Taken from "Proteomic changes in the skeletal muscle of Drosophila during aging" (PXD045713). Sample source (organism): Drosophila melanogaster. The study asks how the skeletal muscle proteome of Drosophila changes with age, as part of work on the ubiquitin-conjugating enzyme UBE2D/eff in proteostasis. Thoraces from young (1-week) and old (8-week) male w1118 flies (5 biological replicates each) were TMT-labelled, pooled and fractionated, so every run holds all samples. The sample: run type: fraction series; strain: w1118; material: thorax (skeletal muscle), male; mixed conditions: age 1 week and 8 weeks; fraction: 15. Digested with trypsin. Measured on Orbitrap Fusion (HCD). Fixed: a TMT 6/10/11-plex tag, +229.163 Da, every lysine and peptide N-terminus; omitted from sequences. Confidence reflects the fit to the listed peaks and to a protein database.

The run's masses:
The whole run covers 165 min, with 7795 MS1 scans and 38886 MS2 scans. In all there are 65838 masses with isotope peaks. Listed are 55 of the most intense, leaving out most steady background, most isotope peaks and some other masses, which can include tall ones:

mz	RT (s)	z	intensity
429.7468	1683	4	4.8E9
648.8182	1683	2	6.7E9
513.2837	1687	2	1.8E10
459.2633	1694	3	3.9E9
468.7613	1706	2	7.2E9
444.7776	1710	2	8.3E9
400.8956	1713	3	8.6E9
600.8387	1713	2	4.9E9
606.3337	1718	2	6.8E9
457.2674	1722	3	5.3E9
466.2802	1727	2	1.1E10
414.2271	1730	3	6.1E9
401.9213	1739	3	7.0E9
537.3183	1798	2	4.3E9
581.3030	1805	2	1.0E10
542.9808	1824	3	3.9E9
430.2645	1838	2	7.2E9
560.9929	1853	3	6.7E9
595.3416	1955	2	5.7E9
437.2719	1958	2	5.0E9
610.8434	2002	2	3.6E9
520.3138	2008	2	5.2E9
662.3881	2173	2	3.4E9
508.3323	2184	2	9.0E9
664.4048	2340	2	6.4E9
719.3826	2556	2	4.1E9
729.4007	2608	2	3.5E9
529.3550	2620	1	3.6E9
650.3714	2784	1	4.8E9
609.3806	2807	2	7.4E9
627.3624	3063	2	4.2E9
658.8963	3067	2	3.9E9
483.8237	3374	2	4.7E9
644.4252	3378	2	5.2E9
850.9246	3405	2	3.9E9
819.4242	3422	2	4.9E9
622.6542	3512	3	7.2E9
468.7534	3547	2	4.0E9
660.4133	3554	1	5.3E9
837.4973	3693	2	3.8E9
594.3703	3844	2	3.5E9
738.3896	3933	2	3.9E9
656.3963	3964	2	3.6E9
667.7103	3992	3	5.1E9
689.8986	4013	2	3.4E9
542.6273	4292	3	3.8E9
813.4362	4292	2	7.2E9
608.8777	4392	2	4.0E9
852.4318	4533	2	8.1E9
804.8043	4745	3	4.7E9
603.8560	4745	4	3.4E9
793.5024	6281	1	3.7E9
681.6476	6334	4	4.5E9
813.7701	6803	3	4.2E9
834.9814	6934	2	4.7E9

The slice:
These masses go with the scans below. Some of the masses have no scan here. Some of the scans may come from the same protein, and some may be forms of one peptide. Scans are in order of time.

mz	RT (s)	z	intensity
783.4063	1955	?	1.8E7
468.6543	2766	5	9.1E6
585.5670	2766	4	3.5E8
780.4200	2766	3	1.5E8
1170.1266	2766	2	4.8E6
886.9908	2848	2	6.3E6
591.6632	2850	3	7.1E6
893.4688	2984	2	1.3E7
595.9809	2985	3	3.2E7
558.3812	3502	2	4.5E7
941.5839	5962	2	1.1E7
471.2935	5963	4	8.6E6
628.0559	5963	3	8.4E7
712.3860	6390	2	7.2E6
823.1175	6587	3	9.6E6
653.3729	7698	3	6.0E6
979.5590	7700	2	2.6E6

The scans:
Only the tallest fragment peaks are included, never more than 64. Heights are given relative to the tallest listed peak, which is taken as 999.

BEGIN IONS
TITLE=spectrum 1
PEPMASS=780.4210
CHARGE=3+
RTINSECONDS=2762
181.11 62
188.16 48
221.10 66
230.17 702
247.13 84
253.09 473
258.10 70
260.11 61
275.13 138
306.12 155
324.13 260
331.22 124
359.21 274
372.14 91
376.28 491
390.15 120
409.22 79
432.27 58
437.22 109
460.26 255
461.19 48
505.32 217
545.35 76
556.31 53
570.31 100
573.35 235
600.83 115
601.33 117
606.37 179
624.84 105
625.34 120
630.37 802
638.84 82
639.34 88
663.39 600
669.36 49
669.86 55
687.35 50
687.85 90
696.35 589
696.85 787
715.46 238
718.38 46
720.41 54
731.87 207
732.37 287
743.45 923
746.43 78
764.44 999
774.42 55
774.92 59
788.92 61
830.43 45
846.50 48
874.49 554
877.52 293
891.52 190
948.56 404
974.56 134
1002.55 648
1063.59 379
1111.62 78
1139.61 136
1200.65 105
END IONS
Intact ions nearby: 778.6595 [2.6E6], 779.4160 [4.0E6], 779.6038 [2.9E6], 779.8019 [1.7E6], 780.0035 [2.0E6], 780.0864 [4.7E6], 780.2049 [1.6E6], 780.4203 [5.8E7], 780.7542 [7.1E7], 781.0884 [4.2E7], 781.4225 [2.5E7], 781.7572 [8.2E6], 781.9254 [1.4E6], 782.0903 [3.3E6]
Labelled peaks: 376.28 is y1 | 505.32 is y2 | 606.37 is y3 | 663.39 is y4 | 764.44 is y5 | 877.52 is y6 | 948.56 is y7 | 1063.59 is y8 | 1200.65 is y9 | 600.83 is y9++ | 669.36 is y10++ | 359.21 is b1 | 460.26 is b2 | 573.35 is b3 | 630.37 is b4 | 743.45 is b5 | 874.49 is b6 | 1002.55 is b7 | 1139.61 is b8 | 570.31 is b8++ | 638.84 is b9++ | 696.35 is b10++ | 731.87 is b11++ | 746.43 is y5-H2O | 687.35 is b10-H2O++ | 687.85 is b10-NH3++ | 331.22 is a1 | 432.27 is a2 | 545.35 is a3 | 715.46 is a5 | 846.50 is a6 | 974.56 is a7 | 1111.62 is a8 | 774.42 is p-H2O+++ | 247.13 is int. HH-CO | 253.09 is int. HD | 260.11 is int. MQ | 275.13 is int. HH | 324.13 is int. HDA | 390.15 is int. HHD | 437.22 is int. HDAI | 461.19 is int. HHDA | 230.17 is cleaved tag | 601.33 is y9++ isotope | 639.34 is b9++ isotope | 669.86 is y10++ isotope | 696.85 is b10++ isotope | 732.37 is b11++ isotope
Peptide matches:
  ETLGIMQHHDAITGTEK (99%)

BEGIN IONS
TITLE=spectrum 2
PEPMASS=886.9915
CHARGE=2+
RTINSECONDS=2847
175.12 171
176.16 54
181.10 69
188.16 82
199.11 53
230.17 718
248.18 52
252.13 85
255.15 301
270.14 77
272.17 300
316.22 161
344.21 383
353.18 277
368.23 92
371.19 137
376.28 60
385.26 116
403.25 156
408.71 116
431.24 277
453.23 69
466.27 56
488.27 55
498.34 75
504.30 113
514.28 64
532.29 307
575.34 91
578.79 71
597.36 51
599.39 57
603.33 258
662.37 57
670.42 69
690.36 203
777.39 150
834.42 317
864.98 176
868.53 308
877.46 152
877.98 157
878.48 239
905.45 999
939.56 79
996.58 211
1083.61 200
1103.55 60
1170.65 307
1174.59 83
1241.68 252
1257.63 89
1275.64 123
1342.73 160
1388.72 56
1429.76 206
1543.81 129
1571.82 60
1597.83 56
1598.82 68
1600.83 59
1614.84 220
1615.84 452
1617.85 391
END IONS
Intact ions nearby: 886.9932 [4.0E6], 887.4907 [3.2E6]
Labelled peaks: 175.12 is y1 | 272.17 is y2 | 385.26 is y3 | 498.34 is y4 | 599.39 is y5 | 670.42 is y6 | 868.53 is y8 | 939.56 is y9 | 996.58 is y10 | 1083.61 is y11 | 1170.65 is y12 | 1241.68 is y13 | 1342.73 is y14 | 1429.76 is y15 | 344.21 is b1 | 431.24 is b2 | 532.29 is b3 | 603.33 is b4 | 690.36 is b5 | 777.39 is b6 | 834.42 is b7 | 905.45 is b8 | 1103.55 is b10 | 1174.59 is b11 | 1275.64 is b12 | 1388.72 is b13 | 255.15 is y2-NH3 | 368.23 is y3-NH3 | 514.28 is b3-H2O | 1257.63 is b12-H2O | 316.22 is a1 | 403.25 is a2 | 504.30 is a3 | 575.34 is a4 | 662.37 is a5 | 877.46 is a8 | 877.98 is p-H2O++ | 878.48 is p-NH3++ | 181.10 is int. PT-H2O | 199.11 is int. PT | 252.13 is int. APT-H2O | 270.14 is int. APT | 371.19 is int. PTAT | 597.36 is int. PTATIL | 230.17 is cleaved tag
Peptide matches:
  NSTASSGAPTATILPR (99%)

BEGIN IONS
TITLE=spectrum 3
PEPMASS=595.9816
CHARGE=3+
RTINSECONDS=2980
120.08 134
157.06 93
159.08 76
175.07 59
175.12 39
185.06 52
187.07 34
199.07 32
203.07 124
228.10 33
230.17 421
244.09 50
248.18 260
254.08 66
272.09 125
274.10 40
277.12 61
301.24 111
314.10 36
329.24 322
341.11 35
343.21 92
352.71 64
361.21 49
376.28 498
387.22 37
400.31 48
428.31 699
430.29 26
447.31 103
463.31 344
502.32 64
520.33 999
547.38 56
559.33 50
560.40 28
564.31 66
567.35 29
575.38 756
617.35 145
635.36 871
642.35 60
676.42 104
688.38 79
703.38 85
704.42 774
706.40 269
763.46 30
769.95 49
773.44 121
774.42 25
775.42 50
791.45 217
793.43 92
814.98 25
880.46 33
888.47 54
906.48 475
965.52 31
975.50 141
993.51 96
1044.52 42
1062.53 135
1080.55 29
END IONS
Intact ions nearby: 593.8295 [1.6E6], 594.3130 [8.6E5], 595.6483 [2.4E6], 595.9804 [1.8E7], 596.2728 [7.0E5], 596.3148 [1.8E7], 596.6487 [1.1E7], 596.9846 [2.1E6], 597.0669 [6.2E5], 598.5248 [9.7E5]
Labelled peaks: 376.28 is y1 | 463.31 is y2 | 520.33 is y3 | 635.36 is y4 | 706.40 is y5 | 793.43 is y6 | 880.46 is y7 | 329.24 is b1 | 428.31 is b2 | 575.38 is b3 | 704.42 is b4 | 791.45 is b5 | 906.48 is b6 | 993.51 is b7 | 1080.55 is b8 | 502.32 is y3-H2O | 617.35 is y4-H2O | 688.38 is y5-H2O | 775.42 is y6-H2O | 773.44 is b5-H2O | 888.47 is b6-H2O | 975.50 is b7-H2O | 1062.53 is b8-H2O | 301.24 is a1 | 400.31 is a2 | 547.38 is a3 | 676.42 is a4 | 763.46 is a5 | 965.52 is a7 | 157.06 is int. SS-H2O | 159.08 is int. SA | 175.07 is int. SS | 185.06 is int. SD-H2O | 187.07 is int. AD | 203.07 is int. SD | 244.09 is int. ADG | 274.10 is int. SAD | 277.12 is int. FE | 120.08 is imm. F | 230.17 is cleaved tag
Peptide matches:
  VVFESDSSADGSK (99%)

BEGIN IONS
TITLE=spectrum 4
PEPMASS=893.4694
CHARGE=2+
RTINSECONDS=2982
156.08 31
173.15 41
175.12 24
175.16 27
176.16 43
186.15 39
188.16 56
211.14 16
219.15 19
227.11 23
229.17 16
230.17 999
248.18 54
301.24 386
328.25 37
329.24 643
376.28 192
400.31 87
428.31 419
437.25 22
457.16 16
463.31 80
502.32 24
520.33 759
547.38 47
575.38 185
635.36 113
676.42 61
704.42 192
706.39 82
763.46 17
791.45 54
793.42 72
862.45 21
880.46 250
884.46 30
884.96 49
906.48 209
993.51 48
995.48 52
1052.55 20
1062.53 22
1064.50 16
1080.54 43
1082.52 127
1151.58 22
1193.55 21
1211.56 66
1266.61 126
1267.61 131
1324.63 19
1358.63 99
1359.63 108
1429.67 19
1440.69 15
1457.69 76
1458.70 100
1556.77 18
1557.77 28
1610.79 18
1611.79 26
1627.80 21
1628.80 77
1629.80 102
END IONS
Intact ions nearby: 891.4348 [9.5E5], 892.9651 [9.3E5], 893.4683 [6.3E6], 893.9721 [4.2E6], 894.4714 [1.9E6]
Same neutral mass as scan 3, in a different charge state and at about the same time. Shared peaks include scan 3's b8, y1, y2, y3, y4, y5, y6 and y7.
Labelled peaks: 376.28 is y1 | 463.31 is y2 | 520.33 is y3 | 635.36 is y4 | 706.39 is y5 | 793.42 is y6 | 880.46 is y7 | 995.48 is y8 | 1082.52 is y9 | 1211.56 is y10 | 1358.63 is y11 | 1457.69 is y12 | 329.24 is b1 | 428.31 is b2 | 575.38 is b3 | 704.42 is b4 | 791.45 is b5 | 906.48 is b6 | 993.51 is b7 | 1080.54 is b8 | 1151.58 is b9 | 1266.61 is b10 | 502.32 is y3-H2O | 862.45 is y7-H2O | 1064.50 is y9-H2O | 1193.55 is y10-H2O | 1062.53 is b8-H2O | 301.24 is a1 | 400.31 is a2 | 547.38 is a3 | 676.42 is a4 | 763.46 is a5 | 1052.55 is a8 | 884.46 is p-H2O++ | 230.17 is cleaved tag | 884.96 is p-H2O++ isotope | 1267.61 is b10 isotope | 1359.63 is y11 isotope | 1458.70 is y12 isotope
Peptide matches:
  VVFESDSSADGSK (99%)

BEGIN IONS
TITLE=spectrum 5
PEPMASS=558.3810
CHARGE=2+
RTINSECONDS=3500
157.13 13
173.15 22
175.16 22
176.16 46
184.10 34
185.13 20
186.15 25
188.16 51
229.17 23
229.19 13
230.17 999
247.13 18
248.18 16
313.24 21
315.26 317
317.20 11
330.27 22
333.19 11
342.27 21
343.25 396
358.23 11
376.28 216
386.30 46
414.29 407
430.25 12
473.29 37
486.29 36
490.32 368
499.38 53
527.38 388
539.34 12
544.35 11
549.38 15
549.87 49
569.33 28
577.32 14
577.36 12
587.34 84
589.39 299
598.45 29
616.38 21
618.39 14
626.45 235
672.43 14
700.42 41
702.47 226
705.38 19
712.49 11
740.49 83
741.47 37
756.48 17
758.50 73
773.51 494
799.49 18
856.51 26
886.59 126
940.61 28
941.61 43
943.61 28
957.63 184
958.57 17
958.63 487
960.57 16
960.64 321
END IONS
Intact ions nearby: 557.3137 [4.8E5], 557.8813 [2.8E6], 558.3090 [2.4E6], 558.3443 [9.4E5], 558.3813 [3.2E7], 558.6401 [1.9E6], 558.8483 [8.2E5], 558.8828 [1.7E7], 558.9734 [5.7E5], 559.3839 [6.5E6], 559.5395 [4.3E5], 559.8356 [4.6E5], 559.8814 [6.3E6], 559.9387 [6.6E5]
Labelled peaks: 376.28 is y1 | 490.32 is y3 | 589.39 is y4 | 702.47 is y5 | 773.51 is y6 | 343.25 is b1 | 414.29 is b2 | 527.38 is b3 | 626.45 is b4 | 740.49 is b6 | 473.29 is y3-NH3 | 756.48 is y6-NH3 | 315.26 is a1 | 386.30 is a2 | 499.38 is a3 | 598.45 is a4 | 712.49 is a6 | 549.38 is p-H2O++ | 549.87 is p-NH3++ | 157.13 is int. AL-CO | 185.13 is int. AL | 230.17 is cleaved tag
Peptide matches:
  IALVGGK (95%)

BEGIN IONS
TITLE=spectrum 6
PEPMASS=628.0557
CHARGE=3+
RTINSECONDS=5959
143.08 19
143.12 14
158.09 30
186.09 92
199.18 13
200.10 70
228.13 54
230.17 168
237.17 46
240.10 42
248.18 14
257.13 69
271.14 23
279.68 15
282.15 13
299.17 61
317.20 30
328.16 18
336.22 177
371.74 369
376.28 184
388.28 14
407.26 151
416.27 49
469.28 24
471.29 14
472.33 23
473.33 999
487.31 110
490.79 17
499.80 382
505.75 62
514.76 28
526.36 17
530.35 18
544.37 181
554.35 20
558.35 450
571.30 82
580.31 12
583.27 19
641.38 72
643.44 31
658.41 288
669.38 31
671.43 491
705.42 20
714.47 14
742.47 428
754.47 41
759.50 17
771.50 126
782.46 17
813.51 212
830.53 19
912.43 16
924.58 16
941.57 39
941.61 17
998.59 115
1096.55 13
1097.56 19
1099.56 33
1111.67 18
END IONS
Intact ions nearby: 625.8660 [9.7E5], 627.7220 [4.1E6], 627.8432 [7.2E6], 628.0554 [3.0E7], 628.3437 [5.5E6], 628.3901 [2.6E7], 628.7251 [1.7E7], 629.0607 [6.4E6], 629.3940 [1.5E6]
Labelled peaks: 376.28 is y1 | 473.33 is y2 | 237.17 is y2++ | 544.37 is y3 | 658.41 is y4 | 771.50 is y5 | 941.61 is y7 | 317.20 is b1 | 416.27 is b2 | 487.31 is b3 | 558.35 is b4 | 671.43 is b5 | 742.47 is b6 | 813.51 is b7 | 941.57 is b8 | 998.59 is b9 | 1111.67 is b10 | 526.36 is y3-H2O | 641.38 is y4-NH3 | 754.47 is y5-NH3 | 924.58 is y7-NH3 | 388.28 is a2 | 530.35 is a4 | 643.44 is a5 | 714.47 is a6 | 143.08 is int. AA | 158.09 is int. QG-CO | 186.09 is int. QG | 200.10 is int. AQ | 228.13 is int. LN | 257.13 is int. AQG | 271.14 is int. AAQ | 299.17 is int. QGL | 328.16 is int. AAQG | 230.17 is cleaved tag
Peptide matches:
  SVAALAAQGLLNAPK (99%)

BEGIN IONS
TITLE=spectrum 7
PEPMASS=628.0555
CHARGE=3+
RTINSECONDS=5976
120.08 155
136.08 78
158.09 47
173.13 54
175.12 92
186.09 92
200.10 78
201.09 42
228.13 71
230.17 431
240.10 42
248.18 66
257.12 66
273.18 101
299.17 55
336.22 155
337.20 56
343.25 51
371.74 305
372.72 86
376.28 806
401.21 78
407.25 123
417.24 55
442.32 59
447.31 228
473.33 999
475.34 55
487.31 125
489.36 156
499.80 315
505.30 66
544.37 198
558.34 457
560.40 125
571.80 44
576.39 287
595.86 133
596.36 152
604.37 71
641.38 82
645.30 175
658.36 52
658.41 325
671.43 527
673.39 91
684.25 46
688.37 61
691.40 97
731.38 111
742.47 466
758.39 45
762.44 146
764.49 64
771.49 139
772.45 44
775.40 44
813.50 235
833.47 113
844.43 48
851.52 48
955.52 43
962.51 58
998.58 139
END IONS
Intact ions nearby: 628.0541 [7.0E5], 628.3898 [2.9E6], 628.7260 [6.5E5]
The same precursor as scan 6 and at about the same time. The peaks in common include scan 6's b6, b7, b9, y1, y2, y3, y4 and y5.
Labelled peaks: 376.28 is y1 | 473.33 is y2 | 544.37 is y3 | 658.41 is y4 | 771.49 is y5 | 487.31 is b3 | 558.34 is b4 | 671.43 is b5 | 742.47 is b6 | 813.50 is b7 | 998.58 is b9 | 641.38 is y4-NH3 | 158.09 is int. QG-CO | 186.09 is int. QG | 200.10 is int. AQ | 228.13 is int. LN | 257.12 is int. AQG | 299.17 is int. QGL | 230.17 is cleaved tag
Peptide matches:
  SVAALAAQGLLNAPK (99%)

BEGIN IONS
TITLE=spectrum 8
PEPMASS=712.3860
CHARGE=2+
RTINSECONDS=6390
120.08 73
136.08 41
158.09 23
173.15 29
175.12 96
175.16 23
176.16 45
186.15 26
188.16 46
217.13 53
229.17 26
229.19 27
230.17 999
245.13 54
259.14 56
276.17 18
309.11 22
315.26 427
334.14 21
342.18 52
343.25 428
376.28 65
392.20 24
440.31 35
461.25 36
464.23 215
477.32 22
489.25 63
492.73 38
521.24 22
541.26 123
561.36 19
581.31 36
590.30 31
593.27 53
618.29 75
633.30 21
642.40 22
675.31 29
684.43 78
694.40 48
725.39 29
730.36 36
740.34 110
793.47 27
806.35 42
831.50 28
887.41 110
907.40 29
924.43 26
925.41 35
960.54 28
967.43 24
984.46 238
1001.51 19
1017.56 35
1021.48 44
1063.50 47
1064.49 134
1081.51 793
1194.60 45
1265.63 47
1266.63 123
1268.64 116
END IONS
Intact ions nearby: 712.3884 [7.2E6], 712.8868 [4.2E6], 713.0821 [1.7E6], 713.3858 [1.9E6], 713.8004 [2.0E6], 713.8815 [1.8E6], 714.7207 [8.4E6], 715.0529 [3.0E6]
Labelled peaks: 175.12 is y1 | 276.17 is y2 | 464.23 is y4 | 593.27 is y5 | 740.34 is y6 | 887.41 is y7 | 984.46 is y8 | 492.73 is y8++ | 1081.51 is y9 | 541.26 is y9++ | 343.25 is b1 | 440.31 is b2 | 684.43 is b4 | 831.50 is b5 | 960.54 is b6 | 1017.56 is b7 | 158.09 is y1-NH3 | 259.14 is y2-NH3 | 967.43 is y8-NH3 | 1063.50 is y9-H2O | 1064.49 is y9-NH3 | 315.26 is a1 | 217.13 is int. PF-CO | 245.13 is int. PF | 334.14 is int. FEG | 342.18 is int. PPF | 392.20 is int. PFF | 489.25 is int. PPFF | 521.24 is int. PFFE | 618.29 is int. PPFFE | 675.31 is int. PPFFEG | 120.08 is imm. F | 230.17 is cleaved tag
Peptide matches:
  LPPFFEGMTR (99%)

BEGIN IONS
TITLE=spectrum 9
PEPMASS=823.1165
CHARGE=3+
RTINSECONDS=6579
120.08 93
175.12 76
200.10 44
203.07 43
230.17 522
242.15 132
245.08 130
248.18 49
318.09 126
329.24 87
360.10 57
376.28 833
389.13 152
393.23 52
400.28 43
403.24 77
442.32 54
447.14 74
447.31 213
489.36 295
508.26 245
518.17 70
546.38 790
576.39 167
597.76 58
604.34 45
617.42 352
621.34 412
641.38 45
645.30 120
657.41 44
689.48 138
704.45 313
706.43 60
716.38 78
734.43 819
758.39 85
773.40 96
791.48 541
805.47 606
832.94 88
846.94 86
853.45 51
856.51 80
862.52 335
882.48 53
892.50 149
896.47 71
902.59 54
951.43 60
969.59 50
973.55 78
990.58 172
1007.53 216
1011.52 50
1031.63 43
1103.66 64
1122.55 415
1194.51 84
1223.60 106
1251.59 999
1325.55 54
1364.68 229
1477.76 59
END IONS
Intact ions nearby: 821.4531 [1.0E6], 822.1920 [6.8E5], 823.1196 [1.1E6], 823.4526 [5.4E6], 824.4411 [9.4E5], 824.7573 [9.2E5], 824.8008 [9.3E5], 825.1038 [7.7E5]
Labelled peaks: 376.28 is y1 | 489.36 is y2 | 546.38 is y3 | 617.42 is y4 | 704.45 is y5 | 791.48 is y6 | 862.52 is y7 | 990.58 is y8 | 1103.66 is y9 | 393.23 is b1 | 508.26 is b2 | 621.34 is b3 | 734.43 is b4 | 805.47 is b5 | 892.50 is b6 | 1007.53 is b7 | 1122.55 is b8 | 1251.59 is b9 | 1364.68 is b10 | 1477.76 is b11 | 973.55 is y8-NH3 | 706.43 is a4 | 1223.60 is a9 | 200.10 is int. QA | 203.07 is int. SD | 242.15 is int. LQ | 245.08 is int. DE | 318.09 is int. SDD | 360.10 is int. DDE | 389.13 is int. ASDD | 447.14 is int. SDDE | 230.17 is cleaved tag
Peptide matches:
  YDLIASDDEILQASSAGLK (99%)

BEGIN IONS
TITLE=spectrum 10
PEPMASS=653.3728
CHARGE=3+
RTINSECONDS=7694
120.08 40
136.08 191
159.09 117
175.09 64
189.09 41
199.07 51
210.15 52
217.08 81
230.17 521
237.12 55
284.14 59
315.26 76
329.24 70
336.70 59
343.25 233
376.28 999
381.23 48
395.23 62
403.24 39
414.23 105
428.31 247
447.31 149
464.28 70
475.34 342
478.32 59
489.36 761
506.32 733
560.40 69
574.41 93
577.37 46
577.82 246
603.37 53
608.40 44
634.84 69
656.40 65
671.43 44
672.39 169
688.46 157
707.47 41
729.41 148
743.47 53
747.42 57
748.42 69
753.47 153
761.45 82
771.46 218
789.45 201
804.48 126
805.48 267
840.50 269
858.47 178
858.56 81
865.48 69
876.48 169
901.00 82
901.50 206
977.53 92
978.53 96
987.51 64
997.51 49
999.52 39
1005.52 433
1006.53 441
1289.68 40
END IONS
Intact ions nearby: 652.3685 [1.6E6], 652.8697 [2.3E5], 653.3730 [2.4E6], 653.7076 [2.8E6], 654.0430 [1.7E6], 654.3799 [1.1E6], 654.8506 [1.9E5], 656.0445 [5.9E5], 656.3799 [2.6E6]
Labelled peaks: 376.28 is y1 | 489.36 is y2 | 753.47 is y4 | 840.50 is y5 | 343.25 is b1 | 506.32 is b2 | 603.37 is b3 | 789.45 is b4 | 876.48 is b5 | 1005.52 is b6 | 858.47 is b5-H2O | 987.51 is b6-H2O | 315.26 is a1 | 478.32 is a2 | 761.45 is a4 | 977.53 is a6 | 189.09 is int. ST | 199.07 is int. SE-H2O | 217.08 is int. SE | 284.14 is int. PW | 136.08 is imm. Y | 159.09 is imm. W | 230.17 is cleaved tag | 978.53 is a6 isotope | 1006.53 is b6 isotope
Peptide matches:
  LYPWSEISTYIK (99%)

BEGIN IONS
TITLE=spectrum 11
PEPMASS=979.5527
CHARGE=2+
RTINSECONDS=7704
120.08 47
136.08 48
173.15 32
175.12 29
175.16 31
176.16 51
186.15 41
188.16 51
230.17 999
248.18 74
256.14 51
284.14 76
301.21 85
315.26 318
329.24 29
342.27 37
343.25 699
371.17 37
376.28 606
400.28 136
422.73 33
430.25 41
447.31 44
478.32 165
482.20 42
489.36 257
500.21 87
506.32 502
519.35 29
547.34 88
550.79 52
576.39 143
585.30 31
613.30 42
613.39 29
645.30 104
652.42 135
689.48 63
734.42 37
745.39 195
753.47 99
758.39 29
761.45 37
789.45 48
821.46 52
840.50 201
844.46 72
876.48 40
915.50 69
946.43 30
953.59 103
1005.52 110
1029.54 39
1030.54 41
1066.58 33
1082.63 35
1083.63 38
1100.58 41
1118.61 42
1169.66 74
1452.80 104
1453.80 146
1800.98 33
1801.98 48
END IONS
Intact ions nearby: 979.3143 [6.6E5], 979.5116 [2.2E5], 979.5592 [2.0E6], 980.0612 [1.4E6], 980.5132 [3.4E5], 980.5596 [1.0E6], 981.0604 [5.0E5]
Same neutral mass as scan 10, at another charge and at about the same time. Recurring here: scan 10's b2, b4, b5, b6, y1, y2, y4 and y5.
Labelled peaks: 376.28 is y1 | 489.36 is y2 | 652.42 is y3 | 753.47 is y4 | 840.50 is y5 | 953.59 is y6 | 1082.63 is y7 | 1169.66 is y8 | 1452.80 is y10 | 343.25 is b1 | 506.32 is b2 | 789.45 is b4 | 876.48 is b5 | 1005.52 is b6 | 1118.61 is b7 | 315.26 is a1 | 478.32 is a2 | 761.45 is a4 | 256.14 is int. PW-CO | 284.14 is int. PW | 371.17 is int. PWS | 500.21 is int. PWSE | 613.30 is int. PWSEI | 136.08 is imm. Y | 230.17 is cleaved tag | 1083.63 is y7 isotope | 1453.80 is y10 isotope
Peptide matches:
  LYPWSEISTYIK (99%)

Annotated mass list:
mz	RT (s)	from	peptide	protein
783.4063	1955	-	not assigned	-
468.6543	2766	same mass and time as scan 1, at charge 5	ETLGIMQHHDAITGTEK	LManII
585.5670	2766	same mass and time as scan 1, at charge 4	ETLGIMQHHDAITGTEK	LManII
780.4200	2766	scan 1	ETLGIMQHHDAITGTEK	LManII
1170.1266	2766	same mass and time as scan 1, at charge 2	ETLGIMQHHDAITGTEK	LManII
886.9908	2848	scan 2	NSTASSGAPTATILPR	IRSp53
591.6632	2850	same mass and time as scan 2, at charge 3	NSTASSGAPTATILPR	IRSp53
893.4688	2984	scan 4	VVFESDSSADGSK	Irp-1A
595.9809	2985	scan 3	VVFESDSSADGSK	Irp-1A
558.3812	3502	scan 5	IALVGGK	IRSp53
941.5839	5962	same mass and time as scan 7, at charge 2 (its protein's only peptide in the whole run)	SVAALAAQGLLNAPK	Nplp1 (rests on one peptide)
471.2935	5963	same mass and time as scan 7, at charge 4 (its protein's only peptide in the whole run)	SVAALAAQGLLNAPK	Nplp1 (rests on one peptide)
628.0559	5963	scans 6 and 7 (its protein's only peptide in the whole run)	SVAALAAQGLLNAPK	Nplp1 (rests on one peptide)
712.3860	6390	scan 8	LPPFFEGMTR	Irp-1A
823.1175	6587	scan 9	YDLIASDDEILQASSAGLK	IRSp53
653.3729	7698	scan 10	LYPWSEISTYIK	Irp-1A
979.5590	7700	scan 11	LYPWSEISTYIK	Irp-1A

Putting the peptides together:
- Scans 2, 5 and 9: 3 peptides of Insulin receptor substrate 53 kDa, isoform A (IRSp53, Q8IQE6). These scans cover residues 388-394, 671-689 and 1005-1020 of its 1076 residues.
- Scans 3, 4, 8, 10 and 11: 3 peptides of Cytoplasmic aconitate hydratase (Irp-1A, Q9NFX3). These scans cover residues 194-206 and 646-667 of its 902 residues.